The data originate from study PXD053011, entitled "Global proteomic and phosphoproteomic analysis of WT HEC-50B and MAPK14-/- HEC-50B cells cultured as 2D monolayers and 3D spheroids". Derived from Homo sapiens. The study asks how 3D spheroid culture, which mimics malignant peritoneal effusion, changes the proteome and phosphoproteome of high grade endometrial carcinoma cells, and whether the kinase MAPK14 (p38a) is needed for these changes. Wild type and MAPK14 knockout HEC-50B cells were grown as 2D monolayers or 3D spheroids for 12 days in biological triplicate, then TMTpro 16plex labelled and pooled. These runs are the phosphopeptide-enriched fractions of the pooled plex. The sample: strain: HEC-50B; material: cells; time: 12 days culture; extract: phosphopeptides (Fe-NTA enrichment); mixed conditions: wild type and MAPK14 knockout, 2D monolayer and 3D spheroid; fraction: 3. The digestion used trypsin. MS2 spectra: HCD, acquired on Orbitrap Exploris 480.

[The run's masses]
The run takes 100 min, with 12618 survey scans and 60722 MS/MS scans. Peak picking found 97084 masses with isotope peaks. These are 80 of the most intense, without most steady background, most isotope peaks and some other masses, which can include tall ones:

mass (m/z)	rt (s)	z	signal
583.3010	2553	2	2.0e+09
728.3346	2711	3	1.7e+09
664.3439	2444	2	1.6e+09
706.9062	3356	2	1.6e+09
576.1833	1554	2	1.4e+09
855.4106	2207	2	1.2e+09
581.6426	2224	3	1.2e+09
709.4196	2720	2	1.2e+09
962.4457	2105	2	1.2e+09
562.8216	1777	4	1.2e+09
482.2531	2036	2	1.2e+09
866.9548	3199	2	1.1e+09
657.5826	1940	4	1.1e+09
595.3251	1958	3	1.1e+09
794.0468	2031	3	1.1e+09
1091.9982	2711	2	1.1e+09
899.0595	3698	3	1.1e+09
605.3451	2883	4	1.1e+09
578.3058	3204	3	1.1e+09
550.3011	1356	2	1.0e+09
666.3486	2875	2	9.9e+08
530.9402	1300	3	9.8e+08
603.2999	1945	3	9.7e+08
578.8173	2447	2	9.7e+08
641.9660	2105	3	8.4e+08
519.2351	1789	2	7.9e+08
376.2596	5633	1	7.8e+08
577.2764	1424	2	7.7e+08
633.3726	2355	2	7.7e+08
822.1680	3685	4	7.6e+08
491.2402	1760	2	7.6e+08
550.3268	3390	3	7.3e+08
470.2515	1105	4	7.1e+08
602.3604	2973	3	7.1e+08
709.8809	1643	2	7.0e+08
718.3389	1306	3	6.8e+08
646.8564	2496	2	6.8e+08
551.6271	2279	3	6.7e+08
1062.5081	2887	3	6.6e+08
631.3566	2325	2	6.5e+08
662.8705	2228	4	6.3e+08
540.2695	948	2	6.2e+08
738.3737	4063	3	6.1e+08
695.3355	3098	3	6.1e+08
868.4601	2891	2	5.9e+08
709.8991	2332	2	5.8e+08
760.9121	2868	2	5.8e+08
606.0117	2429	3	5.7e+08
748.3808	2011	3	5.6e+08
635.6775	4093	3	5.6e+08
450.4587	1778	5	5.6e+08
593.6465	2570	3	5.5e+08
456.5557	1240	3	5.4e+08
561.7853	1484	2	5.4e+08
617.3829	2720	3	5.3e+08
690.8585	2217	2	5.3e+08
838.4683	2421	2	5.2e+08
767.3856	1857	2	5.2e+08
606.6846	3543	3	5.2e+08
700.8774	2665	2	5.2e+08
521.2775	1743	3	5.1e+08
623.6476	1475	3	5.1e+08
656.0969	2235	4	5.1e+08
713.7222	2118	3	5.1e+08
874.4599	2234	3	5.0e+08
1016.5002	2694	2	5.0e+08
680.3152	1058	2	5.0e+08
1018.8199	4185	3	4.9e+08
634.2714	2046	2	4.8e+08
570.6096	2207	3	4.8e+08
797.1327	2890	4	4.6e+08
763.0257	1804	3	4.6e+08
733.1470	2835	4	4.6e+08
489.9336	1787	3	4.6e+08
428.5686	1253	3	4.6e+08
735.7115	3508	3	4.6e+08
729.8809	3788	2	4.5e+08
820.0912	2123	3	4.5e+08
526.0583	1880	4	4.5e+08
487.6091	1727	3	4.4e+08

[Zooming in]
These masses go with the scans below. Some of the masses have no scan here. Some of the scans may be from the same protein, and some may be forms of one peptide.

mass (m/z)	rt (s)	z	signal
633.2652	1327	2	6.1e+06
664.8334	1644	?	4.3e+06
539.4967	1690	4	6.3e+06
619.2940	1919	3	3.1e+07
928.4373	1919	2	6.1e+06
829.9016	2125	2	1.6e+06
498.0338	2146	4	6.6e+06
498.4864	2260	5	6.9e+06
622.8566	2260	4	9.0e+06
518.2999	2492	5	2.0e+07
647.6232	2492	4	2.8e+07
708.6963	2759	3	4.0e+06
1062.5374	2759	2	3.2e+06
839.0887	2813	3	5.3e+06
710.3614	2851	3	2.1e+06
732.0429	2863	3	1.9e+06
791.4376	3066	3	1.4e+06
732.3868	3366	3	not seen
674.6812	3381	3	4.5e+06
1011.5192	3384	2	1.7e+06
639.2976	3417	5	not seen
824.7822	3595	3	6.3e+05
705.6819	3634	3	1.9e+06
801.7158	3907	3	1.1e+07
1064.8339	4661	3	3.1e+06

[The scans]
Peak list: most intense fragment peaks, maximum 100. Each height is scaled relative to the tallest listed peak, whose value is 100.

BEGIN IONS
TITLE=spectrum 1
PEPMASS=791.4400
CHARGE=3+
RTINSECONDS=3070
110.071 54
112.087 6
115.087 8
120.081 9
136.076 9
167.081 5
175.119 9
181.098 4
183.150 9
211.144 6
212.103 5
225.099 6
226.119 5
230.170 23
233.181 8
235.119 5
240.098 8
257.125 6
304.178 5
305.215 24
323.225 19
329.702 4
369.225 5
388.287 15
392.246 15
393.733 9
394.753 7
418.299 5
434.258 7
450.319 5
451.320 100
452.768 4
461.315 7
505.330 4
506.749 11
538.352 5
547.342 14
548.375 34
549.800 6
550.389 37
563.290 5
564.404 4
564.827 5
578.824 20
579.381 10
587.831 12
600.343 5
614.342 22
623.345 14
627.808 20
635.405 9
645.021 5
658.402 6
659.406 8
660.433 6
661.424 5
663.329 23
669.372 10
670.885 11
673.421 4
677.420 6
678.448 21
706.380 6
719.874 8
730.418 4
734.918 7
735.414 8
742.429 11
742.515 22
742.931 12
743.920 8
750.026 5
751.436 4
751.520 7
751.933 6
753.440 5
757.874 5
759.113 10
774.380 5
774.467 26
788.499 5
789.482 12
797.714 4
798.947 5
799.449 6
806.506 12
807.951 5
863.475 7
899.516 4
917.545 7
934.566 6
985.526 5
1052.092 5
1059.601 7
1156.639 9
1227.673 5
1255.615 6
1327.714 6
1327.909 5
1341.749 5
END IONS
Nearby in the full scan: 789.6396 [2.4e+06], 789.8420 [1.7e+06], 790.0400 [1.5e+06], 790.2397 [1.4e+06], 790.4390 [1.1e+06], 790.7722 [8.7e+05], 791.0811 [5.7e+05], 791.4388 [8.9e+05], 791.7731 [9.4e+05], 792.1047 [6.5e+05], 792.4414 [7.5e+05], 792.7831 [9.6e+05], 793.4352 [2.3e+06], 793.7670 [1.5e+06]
Leading candidate: (+304.21)-RQS(+79.97)QQLEALQQQVK(+304.21)
Confidence in the match: 99%
Labelled peaks: 112.09 [R-NH3 immonium]; 305.22 [intact tag]; 329.70 [b_3-H3PO4²⁺]; 393.73 [b_4-H3PO4²⁺]; 451.32 [y_1]; 461.32 [b_1]; 506.75 [b_5²⁺]; 550.39 [y_2]; 563.29 [b_6²⁺]; 578.82 [b_7-H3PO4²⁺]; 614.34 [b_8-H3PO4²⁺]; 627.81 [b_7²⁺]; 658.40 [b_3-H3PO4]; 660.43 [y_3-H2O]; 661.42 [y_3-NH3]; 663.33 [b_8²⁺]; 670.89 [b_9-H3PO4²⁺]; 678.45 [y_3]; 719.87 [b_9²⁺]; 734.92 [b_10-H3PO4²⁺]; 735.41 [b_10-H3PO4²⁺ 13C]; 788.50 [y_4-H2O]; 789.48 [y_4-NH3]; 798.95 [b_11-H3PO4²⁺]; 799.45 [b_11-H3PO4²⁺ 13C]; 806.51 [y_4]; 917.55 [y_5-NH3]; 934.57 [y_5]; 1156.64 [b_7-H3PO4]; 1227.67 [b_8-H3PO4]

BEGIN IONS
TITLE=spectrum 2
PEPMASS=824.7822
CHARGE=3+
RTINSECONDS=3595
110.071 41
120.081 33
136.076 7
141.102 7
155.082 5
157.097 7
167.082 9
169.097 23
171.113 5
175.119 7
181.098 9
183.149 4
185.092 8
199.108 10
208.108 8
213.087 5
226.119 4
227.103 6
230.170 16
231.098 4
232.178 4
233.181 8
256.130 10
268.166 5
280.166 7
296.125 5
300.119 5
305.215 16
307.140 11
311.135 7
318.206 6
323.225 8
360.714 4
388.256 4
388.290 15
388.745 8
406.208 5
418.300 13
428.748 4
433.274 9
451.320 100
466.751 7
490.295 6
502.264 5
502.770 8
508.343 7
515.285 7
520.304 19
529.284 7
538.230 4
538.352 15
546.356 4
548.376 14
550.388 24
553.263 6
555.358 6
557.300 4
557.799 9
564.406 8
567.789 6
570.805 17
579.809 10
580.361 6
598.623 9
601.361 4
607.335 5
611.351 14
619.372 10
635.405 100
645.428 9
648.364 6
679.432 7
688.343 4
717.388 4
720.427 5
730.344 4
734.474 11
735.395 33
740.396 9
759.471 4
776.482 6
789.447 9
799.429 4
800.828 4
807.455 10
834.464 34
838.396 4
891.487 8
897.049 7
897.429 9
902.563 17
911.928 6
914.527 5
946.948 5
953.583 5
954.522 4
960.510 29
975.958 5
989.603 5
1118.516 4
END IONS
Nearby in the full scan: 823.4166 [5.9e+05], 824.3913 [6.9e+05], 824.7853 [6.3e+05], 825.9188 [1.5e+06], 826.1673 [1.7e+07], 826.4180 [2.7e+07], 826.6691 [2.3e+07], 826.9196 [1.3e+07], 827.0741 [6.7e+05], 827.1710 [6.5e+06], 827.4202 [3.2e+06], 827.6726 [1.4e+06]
Leading candidate: (+304.21)-GGTSQVGS(+79.97)PTLLSPAVPSK(+304.21) as its M+1 isotope
Confidence in the match: 95%
Labelled peaks: 256.13 [internal SPA]; 268.17 [internal PAV]; 305.22 [intact tag]; 318.21 [y_3²⁺]; 451.32 [y_1]; 520.30 [b_3]; 538.35 [y_2]; 607.34 [b_4]; 635.41 [y_3]; 717.39 [b_5-H2O]; 734.47 [y_4]; 735.40 [b_5]; 834.46 [b_6]; 891.49 [b_7]; 902.56 [y_6]; 960.51 [b_8-H3PO4]; 989.60 [y_7]

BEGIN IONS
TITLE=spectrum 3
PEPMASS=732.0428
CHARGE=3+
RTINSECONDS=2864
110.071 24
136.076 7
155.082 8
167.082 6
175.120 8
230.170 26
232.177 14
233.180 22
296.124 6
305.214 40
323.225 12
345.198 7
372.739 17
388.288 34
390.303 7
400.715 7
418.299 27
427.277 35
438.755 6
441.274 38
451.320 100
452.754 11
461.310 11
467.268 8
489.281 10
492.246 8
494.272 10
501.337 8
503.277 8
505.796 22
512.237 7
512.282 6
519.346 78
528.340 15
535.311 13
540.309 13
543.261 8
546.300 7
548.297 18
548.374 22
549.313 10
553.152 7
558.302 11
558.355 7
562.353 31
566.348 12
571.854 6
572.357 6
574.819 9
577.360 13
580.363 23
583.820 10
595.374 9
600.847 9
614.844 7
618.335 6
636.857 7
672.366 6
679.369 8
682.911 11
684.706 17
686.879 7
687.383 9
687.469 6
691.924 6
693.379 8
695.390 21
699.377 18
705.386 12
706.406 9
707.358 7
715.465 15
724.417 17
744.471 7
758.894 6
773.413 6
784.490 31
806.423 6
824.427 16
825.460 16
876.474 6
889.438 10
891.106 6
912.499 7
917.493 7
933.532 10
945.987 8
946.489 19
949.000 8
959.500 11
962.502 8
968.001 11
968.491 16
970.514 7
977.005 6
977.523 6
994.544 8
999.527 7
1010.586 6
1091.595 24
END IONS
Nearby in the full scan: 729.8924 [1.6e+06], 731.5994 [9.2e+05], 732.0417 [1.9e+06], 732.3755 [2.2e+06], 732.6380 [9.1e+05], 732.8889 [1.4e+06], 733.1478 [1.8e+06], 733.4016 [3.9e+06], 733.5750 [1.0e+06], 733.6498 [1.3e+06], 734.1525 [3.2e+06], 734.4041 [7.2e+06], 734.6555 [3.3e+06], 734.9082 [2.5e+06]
Leading candidate: (+304.21)-RLTS(+79.97)C(+57.02)TPGLEDEK(+304.21)
Confidence in the match: 85%
Other possibilities: (+304.21)-RLT(+79.97)SC(+57.02)TPGLEDEK(+304.21) (15%)
The doubt is over which residue is modified.
Labelled peaks for the leading candidate: 305.21 [intact tag]; 372.74 [b_4-H3PO4²⁺]; 451.32 [y_1]; 452.75 [b_5-H3PO4²⁺]; 461.31 [b_1]; 503.28 [b_6-H3PO4²⁺]; 512.24 [internal PGLED]; 543.26 [b_6-H2O²⁺]; 546.30 [y_7²⁺]; 562.35 [y_2-H2O]; 580.36 [y_2]; 636.86 [b_9-H3PO4²⁺]; 695.39 [y_3]; 699.38 [p-H3PO4³⁺]; 744.47 [b_4-H3PO4]; 758.89 [b_11-H3PO4²⁺]; 806.42 [y_4-H2O]; 824.43 [y_4]; 977.52 [y_6-NH3]; 994.54 [y_6]; 1091.60 [y_7]

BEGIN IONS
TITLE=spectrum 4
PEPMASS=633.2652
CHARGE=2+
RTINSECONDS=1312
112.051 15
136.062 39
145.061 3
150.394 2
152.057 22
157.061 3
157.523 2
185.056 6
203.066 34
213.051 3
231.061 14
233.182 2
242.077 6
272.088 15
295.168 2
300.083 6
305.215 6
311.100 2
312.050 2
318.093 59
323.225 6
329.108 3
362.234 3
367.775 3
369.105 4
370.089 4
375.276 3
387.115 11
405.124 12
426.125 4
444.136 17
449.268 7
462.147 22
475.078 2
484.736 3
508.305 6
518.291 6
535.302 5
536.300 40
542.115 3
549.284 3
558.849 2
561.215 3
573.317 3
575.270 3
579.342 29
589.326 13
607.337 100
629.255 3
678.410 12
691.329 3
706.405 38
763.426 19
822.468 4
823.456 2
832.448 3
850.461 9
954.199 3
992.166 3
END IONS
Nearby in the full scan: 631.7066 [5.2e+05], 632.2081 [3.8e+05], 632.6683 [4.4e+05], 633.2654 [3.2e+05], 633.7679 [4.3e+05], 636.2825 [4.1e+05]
Leading candidate: (+304.21)-GSSAVGSDS(+79.97)D
Confidence in the match: 99%
Labelled peaks: 145.06 [internal GS]; 203.07 [y_2-H3PO4]; 305.22 [intact tag]; 318.09 [y_3-H3PO4]; 362.23 [b_1]; 405.12 [y_4-H3PO4]; 449.27 [b_2]; 462.15 [y_5-H3PO4]; 508.31 [a_3]; 518.29 [b_3-H2O]; 536.30 [b_3]; 542.12 [y_5-H2O]; 561.22 [y_6-H3PO4]; 579.34 [a_4]; 589.33 [b_4-H2O]; 607.34 [b_4]; 678.41 [a_5]; 706.41 [b_5]; 763.43 [b_6]; 822.47 [a_7]; 832.45 [b_7-H2O]; 850.46 [b_7]

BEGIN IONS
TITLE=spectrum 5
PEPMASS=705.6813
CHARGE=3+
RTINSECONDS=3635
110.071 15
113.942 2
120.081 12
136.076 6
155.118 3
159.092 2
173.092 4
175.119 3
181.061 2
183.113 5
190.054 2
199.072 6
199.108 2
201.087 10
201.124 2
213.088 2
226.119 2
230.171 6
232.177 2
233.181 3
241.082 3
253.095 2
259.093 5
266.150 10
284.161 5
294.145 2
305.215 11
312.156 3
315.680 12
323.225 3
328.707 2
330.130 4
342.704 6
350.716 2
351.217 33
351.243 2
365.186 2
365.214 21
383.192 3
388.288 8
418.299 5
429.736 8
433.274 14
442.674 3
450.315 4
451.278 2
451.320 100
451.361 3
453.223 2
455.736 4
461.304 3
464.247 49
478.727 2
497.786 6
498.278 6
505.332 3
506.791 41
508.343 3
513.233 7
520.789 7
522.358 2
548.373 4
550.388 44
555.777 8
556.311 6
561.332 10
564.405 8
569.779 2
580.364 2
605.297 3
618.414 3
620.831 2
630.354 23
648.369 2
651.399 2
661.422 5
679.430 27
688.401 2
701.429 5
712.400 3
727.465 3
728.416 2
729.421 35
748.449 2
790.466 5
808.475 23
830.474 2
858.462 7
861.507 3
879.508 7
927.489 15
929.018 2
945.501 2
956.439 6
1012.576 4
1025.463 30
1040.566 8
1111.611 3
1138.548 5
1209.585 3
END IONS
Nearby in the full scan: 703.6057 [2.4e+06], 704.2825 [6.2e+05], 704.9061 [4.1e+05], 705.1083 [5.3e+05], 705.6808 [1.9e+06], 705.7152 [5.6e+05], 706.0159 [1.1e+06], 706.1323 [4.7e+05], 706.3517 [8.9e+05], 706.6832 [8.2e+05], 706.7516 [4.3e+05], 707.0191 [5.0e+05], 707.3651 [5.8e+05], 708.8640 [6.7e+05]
Leading candidate: (+304.21)-QQS(+79.97)VES(+79.97)LAEEVK(+304.21)
Confidence in the match: 99%
Labelled peaks: 173.09 [internal AE-CO]; 201.09 [internal AE]; 241.08 [internal EE-H2O]; 259.09 [internal EE]; 305.22 [intact tag]; 330.13 [internal AEE]; 433.27 [b_1]; 451.32 [y_1]; 550.39 [y_2]; 561.33 [b_2]; 630.35 [b_3-H3PO4]; 661.42 [y_3-H2O]; 679.43 [y_3]; 729.42 [b_4-H3PO4]; 790.47 [y_4-H2O]; 808.48 [y_4]; 858.46 [b_5-H3PO4]; 861.51 [y_5-H2O]; 879.51 [y_5]; 956.44 [b_5]; 1025.46 [b_6-H3PO4]; 1138.55 [b_7-H3PO4]; 1209.59 [b_8-H3PO4]

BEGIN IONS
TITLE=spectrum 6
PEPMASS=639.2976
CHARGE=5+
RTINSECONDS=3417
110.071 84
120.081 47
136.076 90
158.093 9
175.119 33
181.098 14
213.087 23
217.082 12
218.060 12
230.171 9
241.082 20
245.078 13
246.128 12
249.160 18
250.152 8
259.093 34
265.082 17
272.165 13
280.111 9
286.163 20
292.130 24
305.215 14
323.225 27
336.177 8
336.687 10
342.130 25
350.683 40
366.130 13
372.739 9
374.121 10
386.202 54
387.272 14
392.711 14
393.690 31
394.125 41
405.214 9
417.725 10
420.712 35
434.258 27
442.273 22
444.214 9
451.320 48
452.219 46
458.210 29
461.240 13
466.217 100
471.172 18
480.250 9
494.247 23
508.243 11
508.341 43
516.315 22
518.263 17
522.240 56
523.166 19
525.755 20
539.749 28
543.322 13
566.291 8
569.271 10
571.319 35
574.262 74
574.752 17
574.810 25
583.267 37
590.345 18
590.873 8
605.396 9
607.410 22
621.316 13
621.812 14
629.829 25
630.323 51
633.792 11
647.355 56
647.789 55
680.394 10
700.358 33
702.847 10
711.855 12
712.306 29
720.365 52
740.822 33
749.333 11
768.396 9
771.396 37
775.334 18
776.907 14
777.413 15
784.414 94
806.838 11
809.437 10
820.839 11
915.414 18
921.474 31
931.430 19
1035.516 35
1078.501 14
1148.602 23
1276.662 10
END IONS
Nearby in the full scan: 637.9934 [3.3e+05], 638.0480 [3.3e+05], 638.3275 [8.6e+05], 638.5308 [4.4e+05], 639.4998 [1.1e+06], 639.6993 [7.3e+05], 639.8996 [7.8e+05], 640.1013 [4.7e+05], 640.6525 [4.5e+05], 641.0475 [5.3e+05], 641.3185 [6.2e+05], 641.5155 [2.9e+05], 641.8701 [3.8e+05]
Leading candidate: (+304.21)-EHEAC(+57.02)FSEEGC(+57.02)LYQLNHHMEVLR
Confidence in the match: 99%
Labelled peaks: 110.07 [H immonium]; 120.08 [F immonium]; 136.08 [Y immonium]; 158.09 [y_1-NH3]; 175.12 [y_1]; 217.08 [internal SE]; 218.06 [internal GC(+57.02)]; 241.08 [internal EE-H2O]; 259.09 [internal EE]; 286.16 [b_2²⁺]; 292.13 [internal YQ]; 305.22 [intact tag]; 350.68 [b_3²⁺]; 386.20 [b_4²⁺]; 387.27 [y_3]; 392.71 [y_6²⁺]; 405.21 [internal LYQ]; 434.26 [b_1]; 461.24 [y_7²⁺]; 466.22 [b_5²⁺]; 516.32 [y_4]; 518.26 [y_8²⁺]; 539.75 [b_6²⁺]; 543.32 [a_2]; 566.29 [y_9-NH3²⁺]; 571.32 [b_2]; 574.26 [b_7-H2O²⁺]; 583.27 [b_7²⁺]; 629.83 [y_10-H2O²⁺]; 630.32 [y_5-NH3]; 647.36 [y_5]; 647.79 [b_8²⁺]; 700.36 [b_3]; 711.86 [y_11-NH3²⁺]; 712.31 [b_9²⁺]; 720.37 [y_11²⁺]; 740.82 [b_10²⁺]; 768.40 [y_12-NH3²⁺]; 771.40 [b_4]; 776.91 [y_12²⁺]; 777.41 [y_12²⁺ 13C]; 784.41 [y_6]; 820.84 [b_11²⁺]; 921.47 [y_7]; 931.43 [b_5]; 1035.52 [y_8]; 1078.50 [b_6]; 1148.60 [y_9]; 1276.66 [y_10]

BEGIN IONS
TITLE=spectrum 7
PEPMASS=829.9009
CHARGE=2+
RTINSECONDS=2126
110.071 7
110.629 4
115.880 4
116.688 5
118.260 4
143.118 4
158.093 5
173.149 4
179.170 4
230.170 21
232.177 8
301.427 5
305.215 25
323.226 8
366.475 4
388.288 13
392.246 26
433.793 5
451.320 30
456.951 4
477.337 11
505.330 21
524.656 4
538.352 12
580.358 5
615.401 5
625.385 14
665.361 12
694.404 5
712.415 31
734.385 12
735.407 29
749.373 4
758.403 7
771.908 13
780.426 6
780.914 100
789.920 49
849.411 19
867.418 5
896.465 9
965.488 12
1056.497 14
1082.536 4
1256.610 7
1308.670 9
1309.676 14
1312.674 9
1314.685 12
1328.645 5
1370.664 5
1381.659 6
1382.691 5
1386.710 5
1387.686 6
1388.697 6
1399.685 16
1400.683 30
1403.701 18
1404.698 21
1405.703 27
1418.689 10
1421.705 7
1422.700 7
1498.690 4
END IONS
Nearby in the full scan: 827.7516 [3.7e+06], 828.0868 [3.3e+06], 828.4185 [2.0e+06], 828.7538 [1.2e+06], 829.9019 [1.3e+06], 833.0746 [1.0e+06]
Leading candidate: (+304.21)-SIC(+57.02)S(+79.97)DSSSK(+304.21)
Confidence in the match: 75%
Other possibilities: (+304.21)-SIC(+57.02)SDS(+79.97)SSK(+304.21) (20%)
The doubt is over which residue is modified.
Labelled peaks for the leading candidate: 305.22 [intact tag]; 392.25 [b_1]; 451.32 [y_1]; 477.34 [a_2]; 505.33 [b_2]; 538.35 [y_2]; 625.39 [y_3]; 665.36 [b_3]; 694.40 [y_4-H2O]; 712.42 [y_4]; 734.39 [b_4-H3PO4]; 780.91 [p-H3PO4²⁺]; 849.41 [b_5-H3PO4]; 896.47 [y_6-H3PO4]; 1056.50 [y_7-H3PO4]

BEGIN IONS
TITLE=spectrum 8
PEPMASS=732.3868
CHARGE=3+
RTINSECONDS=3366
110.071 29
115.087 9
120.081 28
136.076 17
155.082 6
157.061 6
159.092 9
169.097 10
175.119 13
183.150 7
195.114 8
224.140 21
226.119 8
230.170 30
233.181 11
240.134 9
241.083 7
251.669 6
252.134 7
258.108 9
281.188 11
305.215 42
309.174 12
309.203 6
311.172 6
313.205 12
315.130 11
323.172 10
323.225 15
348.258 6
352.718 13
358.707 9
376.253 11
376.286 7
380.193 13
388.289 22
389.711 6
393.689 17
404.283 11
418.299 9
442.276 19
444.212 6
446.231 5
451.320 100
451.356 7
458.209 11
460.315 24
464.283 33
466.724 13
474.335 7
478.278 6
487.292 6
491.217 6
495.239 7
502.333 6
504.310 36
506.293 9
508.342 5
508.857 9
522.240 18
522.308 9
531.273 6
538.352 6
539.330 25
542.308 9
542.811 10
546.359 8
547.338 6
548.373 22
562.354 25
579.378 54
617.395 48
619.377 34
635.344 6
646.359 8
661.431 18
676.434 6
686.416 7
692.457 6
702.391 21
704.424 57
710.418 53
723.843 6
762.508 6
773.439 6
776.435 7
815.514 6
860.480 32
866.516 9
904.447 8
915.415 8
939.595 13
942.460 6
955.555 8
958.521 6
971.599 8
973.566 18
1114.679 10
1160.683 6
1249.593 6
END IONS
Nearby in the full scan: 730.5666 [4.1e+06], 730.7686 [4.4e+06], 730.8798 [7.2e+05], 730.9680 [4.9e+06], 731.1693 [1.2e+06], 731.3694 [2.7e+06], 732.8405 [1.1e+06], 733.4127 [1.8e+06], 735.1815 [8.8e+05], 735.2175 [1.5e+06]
Leading candidate: (+304.21)-AQLSSS(+79.97)LQEGVMQK(+304.21) as its M+1 isotope
Confidence in the match: 70%
Other possibilities: (+304.21)-AQLSS(+79.97)SLQEGVMQK(+304.21) as its M+1 isotope (30%)
The doubt is over which residue is modified.
Labelled peaks for the leading candidate: 305.22 [intact tag]; 315.13 [internal QEG]; 348.26 [a_1]; 376.25 [b_1]; 451.32 [y_1]; 504.31 [b_2]; 562.35 [y_2-NH3]; 579.38 [y_2]; 617.40 [b_3]; 676.43 [a_4]; 686.42 [b_4-H2O]; 704.42 [b_4]; 710.42 [y_3]; 860.48 [b_6-H3PO4]; 866.52 [y_5]; 973.57 [b_7-H3PO4]

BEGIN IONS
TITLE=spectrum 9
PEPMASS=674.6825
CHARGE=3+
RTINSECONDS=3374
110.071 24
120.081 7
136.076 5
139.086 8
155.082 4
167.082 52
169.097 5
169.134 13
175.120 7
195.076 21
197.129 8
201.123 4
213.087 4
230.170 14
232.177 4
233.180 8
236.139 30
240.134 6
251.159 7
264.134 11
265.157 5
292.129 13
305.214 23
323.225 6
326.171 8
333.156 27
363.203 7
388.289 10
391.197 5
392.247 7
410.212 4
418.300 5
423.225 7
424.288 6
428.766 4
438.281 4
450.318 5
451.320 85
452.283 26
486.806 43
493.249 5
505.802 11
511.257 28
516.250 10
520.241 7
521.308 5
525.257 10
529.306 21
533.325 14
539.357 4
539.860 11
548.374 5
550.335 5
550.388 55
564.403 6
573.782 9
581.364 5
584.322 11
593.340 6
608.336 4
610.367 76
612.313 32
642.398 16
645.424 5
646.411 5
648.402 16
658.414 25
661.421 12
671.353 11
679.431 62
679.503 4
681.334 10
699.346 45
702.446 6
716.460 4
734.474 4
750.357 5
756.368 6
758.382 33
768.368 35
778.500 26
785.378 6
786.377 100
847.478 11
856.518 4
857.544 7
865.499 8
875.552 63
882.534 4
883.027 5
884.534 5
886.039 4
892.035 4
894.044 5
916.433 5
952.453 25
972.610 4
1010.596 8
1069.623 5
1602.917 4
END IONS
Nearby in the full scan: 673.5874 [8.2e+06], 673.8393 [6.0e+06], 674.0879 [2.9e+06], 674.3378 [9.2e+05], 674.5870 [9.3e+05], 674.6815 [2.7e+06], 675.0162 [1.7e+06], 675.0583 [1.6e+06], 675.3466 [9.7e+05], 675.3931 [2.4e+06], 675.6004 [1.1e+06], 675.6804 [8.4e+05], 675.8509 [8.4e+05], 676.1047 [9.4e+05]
Leading candidate: (+304.21)-FC(+57.02)SSPS(+79.97)PPVEVK(+304.21)
Confidence in the match: 99%
Labelled peaks: 120.08 [F immonium]; 169.13 [internal PV-CO]; 197.13 [internal PV]; 305.21 [intact tag]; 326.17 [internal PVE]; 423.23 [internal PPVE]; 424.29 [a_1]; 438.28 [y_5²⁺]; 451.32 [y_1]; 452.28 [b_1]; 486.81 [y_6²⁺]; 550.39 [y_2]; 584.32 [a_2]; 612.31 [b_2]; 661.42 [y_3-H2O]; 671.35 [a_3]; 679.43 [y_3]; 681.33 [b_3-H2O]; 699.35 [b_3]; 758.38 [a_4]; 768.37 [b_4-H2O]; 778.50 [y_4]; 786.38 [b_4]; 857.54 [y_5-H2O]; 875.55 [y_5]; 952.45 [b_6-H3PO4]; 972.61 [y_6]

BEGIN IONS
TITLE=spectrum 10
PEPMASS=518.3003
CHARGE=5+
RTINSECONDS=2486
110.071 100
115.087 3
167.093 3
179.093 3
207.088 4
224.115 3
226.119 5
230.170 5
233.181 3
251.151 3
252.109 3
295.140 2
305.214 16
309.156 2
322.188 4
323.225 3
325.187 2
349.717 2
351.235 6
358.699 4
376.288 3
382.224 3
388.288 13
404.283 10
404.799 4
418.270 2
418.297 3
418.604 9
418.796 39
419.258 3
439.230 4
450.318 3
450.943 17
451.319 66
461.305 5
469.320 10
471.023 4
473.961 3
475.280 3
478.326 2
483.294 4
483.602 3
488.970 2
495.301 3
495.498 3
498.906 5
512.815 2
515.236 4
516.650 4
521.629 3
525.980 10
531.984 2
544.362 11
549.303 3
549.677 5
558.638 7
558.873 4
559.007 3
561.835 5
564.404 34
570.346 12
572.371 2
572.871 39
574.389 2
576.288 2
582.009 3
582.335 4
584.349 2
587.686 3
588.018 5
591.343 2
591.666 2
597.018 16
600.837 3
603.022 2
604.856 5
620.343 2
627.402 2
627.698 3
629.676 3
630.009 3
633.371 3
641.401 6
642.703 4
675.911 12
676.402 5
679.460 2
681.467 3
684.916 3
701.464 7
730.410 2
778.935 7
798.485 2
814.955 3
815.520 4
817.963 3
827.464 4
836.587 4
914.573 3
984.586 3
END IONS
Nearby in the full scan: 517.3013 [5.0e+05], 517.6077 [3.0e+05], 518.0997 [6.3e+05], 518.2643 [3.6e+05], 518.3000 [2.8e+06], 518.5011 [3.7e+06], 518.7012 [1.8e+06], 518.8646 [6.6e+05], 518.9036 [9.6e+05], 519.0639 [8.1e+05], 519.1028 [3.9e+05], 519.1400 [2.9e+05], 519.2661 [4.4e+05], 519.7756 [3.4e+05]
Leading candidate: (+304.21)-VK(+304.21)PPGGHS(+79.97)PQVNHLK(+304.21)
Confidence in the match: 99%
Labelled peaks: 110.07 [H immonium]; 224.12 [internal NH-CO]; 226.12 [internal PQ]; 251.15 [internal HL]; 252.11 [internal NH]; 305.21 [intact tag]; 309.16 [internal PPGG]; 325.19 [internal PQV]; 351.24 [y_3²⁺]; 376.29 [a_1]; 404.28 [b_1]; 418.80 [b_2²⁺]; 439.23 [internal PQVN]; 451.32 [y_1]; 483.60 [b_8³⁺]; 544.36 [b_5²⁺]; 558.64 [b_10³⁺]; 561.84 [y_7-NH3²⁺]; 564.40 [y_2]; 570.35 [y_7²⁺]; 572.87 [b_6²⁺]; 576.29 [internal PQVNH]; 591.67 [b_11³⁺]; 604.86 [y_8-H3PO4²⁺]; 629.68 [b_12³⁺]; 630.01 [b_12³⁺ 13C]; 641.40 [b_7²⁺]; 675.91 [b_8-H3PO4²⁺]; 701.46 [y_3]; 730.41 [y_11-H3PO4²⁺]; 778.94 [y_12-H3PO4²⁺]; 798.49 [y_4-NH3]; 827.46 [y_13-H3PO4²⁺]; 836.59 [b_2]; 914.57 [y_5]

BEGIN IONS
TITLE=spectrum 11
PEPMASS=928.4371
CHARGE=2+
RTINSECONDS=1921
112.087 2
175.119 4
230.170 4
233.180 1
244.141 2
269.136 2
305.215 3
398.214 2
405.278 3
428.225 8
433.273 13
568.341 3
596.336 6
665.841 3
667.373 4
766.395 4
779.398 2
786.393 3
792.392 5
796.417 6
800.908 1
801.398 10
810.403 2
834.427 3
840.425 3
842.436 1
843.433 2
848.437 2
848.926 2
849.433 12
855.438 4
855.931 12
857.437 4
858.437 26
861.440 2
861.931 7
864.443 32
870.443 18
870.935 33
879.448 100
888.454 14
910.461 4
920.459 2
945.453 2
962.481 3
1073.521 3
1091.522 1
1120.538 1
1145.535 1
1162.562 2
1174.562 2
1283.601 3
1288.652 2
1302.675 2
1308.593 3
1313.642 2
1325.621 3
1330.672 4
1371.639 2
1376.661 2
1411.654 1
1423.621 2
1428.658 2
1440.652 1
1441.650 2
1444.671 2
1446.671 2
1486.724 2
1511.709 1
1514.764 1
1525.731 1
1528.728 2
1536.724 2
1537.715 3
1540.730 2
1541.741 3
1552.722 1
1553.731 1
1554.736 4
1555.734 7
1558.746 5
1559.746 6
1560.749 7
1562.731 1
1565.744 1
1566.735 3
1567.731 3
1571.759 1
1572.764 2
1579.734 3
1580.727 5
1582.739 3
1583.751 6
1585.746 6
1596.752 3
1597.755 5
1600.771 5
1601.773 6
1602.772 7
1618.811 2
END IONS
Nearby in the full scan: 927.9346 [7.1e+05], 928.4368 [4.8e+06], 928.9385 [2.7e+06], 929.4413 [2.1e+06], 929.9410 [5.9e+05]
Leading candidate: (+304.21)-QYAENYTRPSS(+79.97)R
Confidence in the match: 95%
Labelled peaks: 112.09 [R-NH3 immonium]; 175.12 [y_1]; 244.14 [y_2-H3PO4]; 305.22 [intact tag]; 405.28 [a_1]; 428.23 [y_4-H3PO4]; 433.27 [b_1]; 568.34 [a_2]; 596.34 [b_2]; 665.84 [b_8²⁺]; 667.37 [b_3]; 779.40 [b_4-NH3]; 792.39 [b_11-H3PO4²⁺]; 796.42 [b_4]; 848.44 [y_7-H3PO4]; 879.45 [p-H3PO4²⁺]; 910.46 [b_5]; 962.48 [y_8-H3PO4]; 1073.52 [b_6]; 1091.52 [y_9-H3PO4]; 1162.56 [y_10-H3PO4]; 1174.56 [b_7]; 1302.68 [a_8]; 1313.64 [b_8-NH3]; 1325.62 [y_11-H3PO4]; 1330.67 [b_8]; 1514.76 [b_10]

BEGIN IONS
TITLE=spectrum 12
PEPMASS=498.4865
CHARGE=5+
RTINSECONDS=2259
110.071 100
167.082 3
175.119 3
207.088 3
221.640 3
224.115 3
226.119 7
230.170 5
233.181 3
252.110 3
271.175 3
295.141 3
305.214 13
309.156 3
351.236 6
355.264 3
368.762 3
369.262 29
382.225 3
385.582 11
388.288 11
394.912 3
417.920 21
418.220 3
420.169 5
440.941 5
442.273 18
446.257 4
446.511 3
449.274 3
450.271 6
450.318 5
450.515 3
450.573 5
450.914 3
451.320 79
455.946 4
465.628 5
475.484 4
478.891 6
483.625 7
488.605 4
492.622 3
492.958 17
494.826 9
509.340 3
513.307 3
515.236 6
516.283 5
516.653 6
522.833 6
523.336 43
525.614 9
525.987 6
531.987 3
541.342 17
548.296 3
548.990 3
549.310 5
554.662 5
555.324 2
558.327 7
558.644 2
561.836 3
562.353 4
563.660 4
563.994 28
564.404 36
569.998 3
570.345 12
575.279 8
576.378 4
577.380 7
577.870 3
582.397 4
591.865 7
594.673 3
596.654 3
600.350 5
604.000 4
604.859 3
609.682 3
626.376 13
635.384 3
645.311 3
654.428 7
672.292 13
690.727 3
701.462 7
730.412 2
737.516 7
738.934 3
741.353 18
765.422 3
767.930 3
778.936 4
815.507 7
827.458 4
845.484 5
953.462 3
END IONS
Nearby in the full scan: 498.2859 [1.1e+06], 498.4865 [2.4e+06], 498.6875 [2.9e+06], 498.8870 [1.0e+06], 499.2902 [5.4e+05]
Compared with scan 10, this peptide measures about 99.07 Da lighter. Shared peaks include that scan's y_1, y_2, y_3, y_3²⁺ and y_7²⁺. Moved by the same mass, divided by the ion's charge: that scan's b_2 to 737.52 (b_1 here), b_2²⁺ to 369.26 (b_1²⁺ here), b_5²⁺ to 494.83 (b_4²⁺ here), b_6²⁺ to 523.34 (b_5²⁺ here), b_7²⁺ to 591.87 (b_6²⁺ here).
Leading candidate: (+304.21)-K(+304.21)PPGGHS(+79.97)PQVNHLK(+304.21)
Confidence in the match: 99%
Labelled peaks: 110.07 [H immonium]; 224.12 [internal NH-CO]; 226.12 [internal PQ]; 252.11 [internal NH]; 305.21 [intact tag]; 309.16 [internal PPGG]; 351.24 [y_3²⁺]; 369.26 [b_1²⁺]; 394.91 [b_6³⁺]; 449.27 [y_5-NH3²⁺]; 451.32 [y_1]; 478.89 [p-H3PO4⁵⁺]; 494.83 [b_4²⁺]; 513.31 [y_6-NH3²⁺]; 523.34 [b_5²⁺]; 525.61 [b_9³⁺]; 558.64 [b_10³⁺]; 561.84 [y_7-NH3²⁺]; 564.40 [y_2]; 570.35 [y_7²⁺]; 591.87 [b_6²⁺]; 596.65 [b_11³⁺]; 604.86 [y_8-H3PO4²⁺]; 626.38 [b_7-H3PO4²⁺]; 701.46 [y_3]; 730.41 [y_11-H3PO4²⁺]; 737.52 [b_1]; 738.93 [b_9-H3PO4²⁺]; 778.94 [y_12-H3PO4²⁺]; 815.51 [y_4]; 827.46 [y_13-H3PO4²⁺]; 845.48 [b_11-H3PO4²⁺]

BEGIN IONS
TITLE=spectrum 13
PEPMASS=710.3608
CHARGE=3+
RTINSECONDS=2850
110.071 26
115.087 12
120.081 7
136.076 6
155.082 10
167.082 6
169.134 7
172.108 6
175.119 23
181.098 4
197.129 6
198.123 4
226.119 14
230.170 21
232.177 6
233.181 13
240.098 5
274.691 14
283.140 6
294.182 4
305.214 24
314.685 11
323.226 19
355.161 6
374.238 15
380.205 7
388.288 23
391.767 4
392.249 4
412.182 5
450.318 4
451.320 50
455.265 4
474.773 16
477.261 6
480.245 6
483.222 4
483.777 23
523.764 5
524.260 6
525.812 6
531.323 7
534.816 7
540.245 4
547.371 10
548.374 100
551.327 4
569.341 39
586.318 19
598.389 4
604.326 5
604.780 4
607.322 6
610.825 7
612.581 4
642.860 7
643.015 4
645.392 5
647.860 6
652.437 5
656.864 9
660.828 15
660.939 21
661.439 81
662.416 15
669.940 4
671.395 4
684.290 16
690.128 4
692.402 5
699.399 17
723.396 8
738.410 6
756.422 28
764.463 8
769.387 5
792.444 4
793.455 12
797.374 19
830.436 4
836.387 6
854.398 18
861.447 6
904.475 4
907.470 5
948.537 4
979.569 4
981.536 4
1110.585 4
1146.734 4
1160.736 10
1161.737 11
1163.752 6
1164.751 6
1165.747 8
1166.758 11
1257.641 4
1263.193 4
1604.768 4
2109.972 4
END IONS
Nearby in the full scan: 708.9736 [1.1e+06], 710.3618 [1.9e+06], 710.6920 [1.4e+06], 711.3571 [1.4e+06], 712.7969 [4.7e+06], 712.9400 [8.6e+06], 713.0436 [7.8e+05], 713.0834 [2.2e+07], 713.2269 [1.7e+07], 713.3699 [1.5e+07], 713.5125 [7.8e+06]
Leading candidate: (+304.21)-S(+79.97)PDLGPQEQMNPK(+304.21)
Confidence in the match: 99%
Labelled peaks: 274.69 [y_2²⁺]; 283.14 [internal GPQ]; 305.21 [intact tag]; 355.16 [internal PQE]; 412.18 [internal GPQE]; 451.32 [y_1]; 480.25 [internal PDLGP]; 483.22 [internal PQEQ]; 548.37 [y_2]; 586.32 [b_3-H3PO4]; 645.39 [y_3-NH3]; 662.42 [y_3]; 684.29 [b_3]; 699.40 [b_4-H3PO4]; 723.40 [y_10²⁺]; 756.42 [b_5-H3PO4]; 769.39 [a_4]; 793.46 [y_4]; 797.37 [b_4]; 836.39 [b_5-H2O]; 854.40 [b_5]; 981.54 [b_7-H3PO4]; 1110.59 [b_8-H3PO4]

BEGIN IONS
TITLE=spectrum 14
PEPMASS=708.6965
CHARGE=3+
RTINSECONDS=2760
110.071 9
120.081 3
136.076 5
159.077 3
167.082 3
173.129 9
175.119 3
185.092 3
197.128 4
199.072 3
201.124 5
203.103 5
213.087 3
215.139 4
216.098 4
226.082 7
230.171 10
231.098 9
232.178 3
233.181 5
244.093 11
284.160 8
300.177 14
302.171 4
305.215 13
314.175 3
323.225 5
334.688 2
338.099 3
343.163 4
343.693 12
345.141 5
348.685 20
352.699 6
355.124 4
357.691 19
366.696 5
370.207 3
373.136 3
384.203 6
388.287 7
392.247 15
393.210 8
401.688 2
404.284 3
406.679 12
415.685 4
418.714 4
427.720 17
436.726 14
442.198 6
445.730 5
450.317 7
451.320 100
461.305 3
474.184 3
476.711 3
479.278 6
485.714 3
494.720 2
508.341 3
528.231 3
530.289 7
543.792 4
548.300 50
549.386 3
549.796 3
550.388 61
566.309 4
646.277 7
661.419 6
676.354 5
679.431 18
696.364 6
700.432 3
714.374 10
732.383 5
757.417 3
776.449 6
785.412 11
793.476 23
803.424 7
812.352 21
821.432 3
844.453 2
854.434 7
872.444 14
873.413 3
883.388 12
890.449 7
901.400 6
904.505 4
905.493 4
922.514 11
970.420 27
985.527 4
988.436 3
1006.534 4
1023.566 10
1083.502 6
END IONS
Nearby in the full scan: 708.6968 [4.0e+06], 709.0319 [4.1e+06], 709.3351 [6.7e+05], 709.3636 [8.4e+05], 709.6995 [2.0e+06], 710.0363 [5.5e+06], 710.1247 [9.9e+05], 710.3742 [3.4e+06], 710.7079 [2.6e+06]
Leading candidate: (+304.21)-SSS(+79.97)PSASLTENEVK(+304.21)
Confidence in the match: 98%
Labelled peaks: 159.08 [internal SA]; 167.08 [internal PS-H2O]; 173.13 [internal SL-CO]; 185.09 [internal PS]; 197.13 [internal LT-H2O]; 201.12 [internal SL]; 203.10 [internal TE-CO]; 213.09 [internal TE-H2O]; 215.14 [internal LT]; 216.10 [internal EN-CO]; 226.08 [internal EN-H2O]; 231.10 [internal TE]; 244.09 [internal EN]; 284.16 [internal SLT-H2O]; 302.17 [internal SLT]; 305.22 [intact tag]; 343.16 [internal NEV]; 345.14 [internal TEN]; 355.12 [internal ENE-H2O]; 373.14 [internal ENE]; 392.25 [b_1]; 451.32 [y_1]; 474.18 [internal TENE]; 479.28 [b_2]; 548.30 [b_3-H3PO4]; 550.39 [y_2]; 646.28 [b_3]; 661.42 [y_3-H2O]; 679.43 [y_3]; 732.38 [b_5-H3PO4]; 776.45 [y_4-NH3]; 793.48 [y_4]; 803.42 [b_6-H3PO4]; 812.35 [b_5-H2O]; 883.39 [b_6-H2O]; 890.45 [b_7-H3PO4]; 901.40 [b_6]; 904.51 [y_5-H2O]; 905.49 [y_5-NH3]; 922.51 [y_5]; 970.42 [b_7-H2O]; 988.44 [b_7]; 1006.53 [y_6-NH3]; 1023.57 [y_6]; 1083.50 [b_8-H2O]

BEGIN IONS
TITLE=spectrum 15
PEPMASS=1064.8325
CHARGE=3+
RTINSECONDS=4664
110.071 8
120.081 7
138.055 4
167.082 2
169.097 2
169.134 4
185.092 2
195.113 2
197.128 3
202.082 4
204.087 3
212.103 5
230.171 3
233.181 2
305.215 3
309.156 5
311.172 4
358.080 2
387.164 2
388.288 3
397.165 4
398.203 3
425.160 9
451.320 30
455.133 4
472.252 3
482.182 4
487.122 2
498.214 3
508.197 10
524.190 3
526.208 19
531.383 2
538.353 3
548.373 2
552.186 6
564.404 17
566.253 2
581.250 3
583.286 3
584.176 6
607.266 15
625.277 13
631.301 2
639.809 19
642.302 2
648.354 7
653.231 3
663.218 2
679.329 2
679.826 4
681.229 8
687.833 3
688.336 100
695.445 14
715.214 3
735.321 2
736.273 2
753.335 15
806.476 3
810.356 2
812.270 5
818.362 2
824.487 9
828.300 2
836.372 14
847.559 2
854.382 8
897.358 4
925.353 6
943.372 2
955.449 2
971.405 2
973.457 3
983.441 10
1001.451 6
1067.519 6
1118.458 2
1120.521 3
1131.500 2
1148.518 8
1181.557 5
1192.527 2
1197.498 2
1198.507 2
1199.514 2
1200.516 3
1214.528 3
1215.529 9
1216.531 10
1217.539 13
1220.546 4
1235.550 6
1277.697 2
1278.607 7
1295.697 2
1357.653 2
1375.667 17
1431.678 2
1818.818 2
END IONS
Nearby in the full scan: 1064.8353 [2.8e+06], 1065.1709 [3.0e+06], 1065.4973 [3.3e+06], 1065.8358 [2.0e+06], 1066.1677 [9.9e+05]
Leading candidate: (+42.01)-MNHTVQTFFSPVNSGQPPNY(+79.97)EMLK(+304.21)
Confidence in the match: 99%
Labelled peaks: 110.07 [H immonium]; 120.08 [F immonium]; 167.08 [internal SP-H2O]; 169.13 [internal PV-CO]; 185.09 [internal SP]; 195.11 [internal PP]; 197.13 [internal PV]; 202.08 [internal NS]; 212.10 [internal PN]; 305.22 [intact tag]; 309.16 [internal PPN]; 311.17 [internal PVN]; 358.08 [internal NY(+79.97)]; 387.16 [internal NSGQ]; 397.17 [a_3]; 398.20 [internal SPVN]; 425.16 [b_3]; 451.32 [y_1]; 455.13 [internal PNY(+79.97)]; 487.12 [internal NY(+79.97)E]; 498.21 [a_4]; 508.20 [b_4-H2O]; 526.21 [b_4]; 552.19 [internal PPNY(+79.97)]; 564.40 [y_2]; 566.25 [b_9-NH3²⁺]; 583.29 [internal PVNSGQ]; 584.18 [internal PNY(+79.97)E]; 607.27 [b_5-H2O]; 625.28 [b_5]; 631.30 [y_7-NH3²⁺]; 639.81 [y_7²⁺]; 679.33 [y_8-H2O²⁺]; 679.83 [y_8-NH3²⁺]; 681.23 [internal PPNY(+79.97)E]; 688.34 [y_8²⁺]; 695.45 [y_3]; 715.21 [internal PNY(+79.97)EM]; 735.32 [b_6-H2O]; 753.34 [b_6]; 806.48 [y_4-H2O]; 812.27 [internal PPNY(+79.97)EM]; 824.49 [y_4]; 828.30 [internal PNY(+79.97)EML]; 836.37 [b_7-H2O]; 854.38 [b_7]; 973.46 [a_8]; 983.44 [b_8-H2O]; 1001.45 [b_8]; 1067.52 [y_5]; 1120.52 [a_9]; 1131.50 [b_9-NH3]; 1148.52 [b_9]; 1181.56 [y_6]; 1217.54 [b_10-H2O]; 1235.55 [b_10]; 1278.61 [y_7]; 1357.65 [y_8-H2O]; 1375.67 [y_8]; 1431.68 [b_12]

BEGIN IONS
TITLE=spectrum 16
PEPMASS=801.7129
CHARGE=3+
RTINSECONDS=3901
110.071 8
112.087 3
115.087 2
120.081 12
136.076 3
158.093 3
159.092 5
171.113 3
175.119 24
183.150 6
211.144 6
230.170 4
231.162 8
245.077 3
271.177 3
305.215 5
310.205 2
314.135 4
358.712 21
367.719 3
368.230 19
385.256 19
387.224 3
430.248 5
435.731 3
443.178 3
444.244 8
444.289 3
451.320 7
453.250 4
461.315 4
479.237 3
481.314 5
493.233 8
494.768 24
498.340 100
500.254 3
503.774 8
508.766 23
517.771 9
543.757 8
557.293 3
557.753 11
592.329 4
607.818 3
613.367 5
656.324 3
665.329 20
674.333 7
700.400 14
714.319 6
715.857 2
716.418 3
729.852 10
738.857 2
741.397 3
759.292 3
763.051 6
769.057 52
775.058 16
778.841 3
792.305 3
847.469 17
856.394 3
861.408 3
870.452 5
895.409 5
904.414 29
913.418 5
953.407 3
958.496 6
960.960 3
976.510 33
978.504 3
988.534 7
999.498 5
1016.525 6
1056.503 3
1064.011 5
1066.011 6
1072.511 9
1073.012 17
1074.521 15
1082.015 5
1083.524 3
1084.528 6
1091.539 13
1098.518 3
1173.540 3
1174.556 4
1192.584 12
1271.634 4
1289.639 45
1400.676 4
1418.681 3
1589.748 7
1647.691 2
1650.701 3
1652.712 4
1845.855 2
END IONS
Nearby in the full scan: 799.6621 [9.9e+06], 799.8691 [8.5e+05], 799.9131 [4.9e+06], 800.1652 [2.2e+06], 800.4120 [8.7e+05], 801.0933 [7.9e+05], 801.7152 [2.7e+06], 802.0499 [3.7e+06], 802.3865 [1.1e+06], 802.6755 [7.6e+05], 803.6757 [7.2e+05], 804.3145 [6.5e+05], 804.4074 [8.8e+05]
Leading candidate: (+304.21)-RWS(+79.97)GNEPTDEFSDLPLR
Confidence in the match: 99%
Labelled peaks: 112.09 [R-NH3 immonium]; 120.08 [F immonium]; 158.09 [y_1-NH3]; 159.09 [W immonium]; 175.12 [y_1]; 183.15 [internal LP-CO]; 211.14 [internal LP]; 231.16 [b_1²⁺]; 245.08 [internal DE]; 271.18 [y_2-NH3]; 305.22 [intact tag]; 314.14 [internal PTD]; 358.71 [b_3-H3PO4²⁺]; 368.23 [y_3-NH3]; 385.26 [y_3]; 387.22 [b_4-H3PO4²⁺]; 443.18 [internal EPTD]; 444.24 [b_5-H3PO4²⁺]; 461.32 [b_1]; 481.31 [y_4-NH3]; 493.23 [b_5²⁺]; 498.34 [y_4]; 508.77 [b_6-H3PO4²⁺]; 557.29 [b_7-H3PO4²⁺]; 557.75 [b_6²⁺]; 607.82 [b_8-H3PO4²⁺]; 613.37 [y_5]; 665.33 [b_9-H3PO4²⁺]; 700.40 [y_6]; 714.32 [b_9²⁺]; 716.42 [b_3-H3PO4]; 729.85 [b_10-H3PO4²⁺]; 769.06 [p-H3PO4³⁺]; 778.84 [b_10²⁺]; 847.47 [y_7]; 904.41 [b_13-H3PO4²⁺]; 953.41 [b_13²⁺]; 958.50 [y_8-H2O]; 960.96 [b_14-H3PO4²⁺]; 976.51 [y_8]; 1016.53 [b_6-H3PO4]; 1074.52 [y_9-NH3]; 1091.54 [y_9]; 1192.58 [y_10]; 1271.63 [y_11-H2O]; 1289.64 [y_11]; 1400.68 [y_12-H2O]; 1418.68 [y_12]; 1589.75 [y_14]

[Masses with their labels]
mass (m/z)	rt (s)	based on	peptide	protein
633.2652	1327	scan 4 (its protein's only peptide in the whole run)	(+304.21)-GSSAVGSDS(+79.97)D	INTS3 (rests on one peptide)
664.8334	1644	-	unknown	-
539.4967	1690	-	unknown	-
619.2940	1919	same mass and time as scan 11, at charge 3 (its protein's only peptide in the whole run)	(+304.21)-QYAENYTRPSS(+79.97)R	LRRFIP2 (rests on one peptide)
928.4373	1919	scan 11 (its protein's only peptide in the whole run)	(+304.21)-QYAENYTRPSS(+79.97)R	LRRFIP2 (rests on one peptide)
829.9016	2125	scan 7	(+304.21)-SIC(+57.02)S(+79.97)DSSSK(+304.21) (site uncertain)	ZNF592
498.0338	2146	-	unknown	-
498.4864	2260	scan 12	(+304.21)-K(+304.21)PPGGHS(+79.97)PQVNHLK(+304.21)	ZNF592
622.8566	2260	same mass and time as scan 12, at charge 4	(+304.21)-K(+304.21)PPGGHS(+79.97)PQVNHLK(+304.21)	ZNF592
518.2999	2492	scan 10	(+304.21)-VK(+304.21)PPGGHS(+79.97)PQVNHLK(+304.21)	ZNF592
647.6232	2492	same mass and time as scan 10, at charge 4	(+304.21)-VK(+304.21)PPGGHS(+79.97)PQVNHLK(+304.21)	ZNF592
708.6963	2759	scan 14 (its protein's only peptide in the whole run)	(+304.21)-SSS(+79.97)PSASLTENEVK(+304.21)	NSD2 (rests on one peptide)
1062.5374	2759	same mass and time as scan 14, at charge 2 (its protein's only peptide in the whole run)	(+304.21)-SSS(+79.97)PSASLTENEVK(+304.21)	NSD2 (rests on one peptide)
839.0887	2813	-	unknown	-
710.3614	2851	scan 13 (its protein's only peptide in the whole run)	(+304.21)-S(+79.97)PDLGPQEQMNPK(+304.21)	ZSCAN29 (rests on one peptide)
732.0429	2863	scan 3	(+304.21)-RLTS(+79.97)C(+57.02)TPGLEDEK(+304.21) (site uncertain)	SYNE2
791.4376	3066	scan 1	(+304.21)-RQS(+79.97)QQLEALQQQVK(+304.21)	RAI14
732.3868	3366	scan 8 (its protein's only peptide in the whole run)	(+304.21)-AQLSSS(+79.97)LQEGVMQK(+304.21) as its M+1 isotope (site uncertain)	NSD2 (or a close relative) (rests on one peptide)
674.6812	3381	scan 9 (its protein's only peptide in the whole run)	(+304.21)-FC(+57.02)SSPS(+79.97)PPVEVK(+304.21)	INTS3 (rests on one peptide)
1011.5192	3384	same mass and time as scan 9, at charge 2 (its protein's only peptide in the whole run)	(+304.21)-FC(+57.02)SSPS(+79.97)PPVEVK(+304.21)	INTS3 (rests on one peptide)
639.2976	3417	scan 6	(+304.21)-EHEAC(+57.02)FSEEGC(+57.02)LYQLNHHMEVLR	SYNE2
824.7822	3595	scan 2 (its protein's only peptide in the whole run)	(+304.21)-GGTSQVGS(+79.97)PTLLSPAVPSK(+304.21) as its M+1 isotope	SLX4 (rests on one peptide)
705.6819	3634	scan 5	(+304.21)-QQS(+79.97)VES(+79.97)LAEEVK(+304.21)	SYNE2
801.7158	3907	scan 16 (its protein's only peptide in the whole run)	(+304.21)-RWS(+79.97)GNEPTDEFSDLPLR	LRCH3 (rests on one peptide)
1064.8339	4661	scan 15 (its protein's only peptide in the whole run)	(+42.01)-MNHTVQTFFSPVNSGQPPNY(+79.97)EMLK(+304.21)	IFITM3 (or a close relative) (rests on one peptide)

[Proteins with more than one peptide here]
- Scans 3, 5 and 6: 3 peptides of Nesprin-2 (SYNE2, Q8WXH0). These scans cover residues 978-1000, 2779-2790 and 6346-6358 of its 6885 residues.
- Scans 4 and 9: 2 peptides of Integrator complex subunit 3 (INTS3, Q68E01). These scans cover residues 497-508 and 1034-1043 of its 1043 residues.
- Scans 7, 10 and 12: 3 peptides of Zinc finger protein 592 (ZNF592, Q92610). These scans cover residues 351-359 and 1082-1096 of its 1267 residues.
- Scans 8 and 14: 2 peptides of Isoform 5 of Histone-lysine N-methyltransferase NSD2 (NSD2, O96028-5). These scans cover residues 51-64 and 616-629 of its 629 residues. 1 of the peptides could also come from a close relative.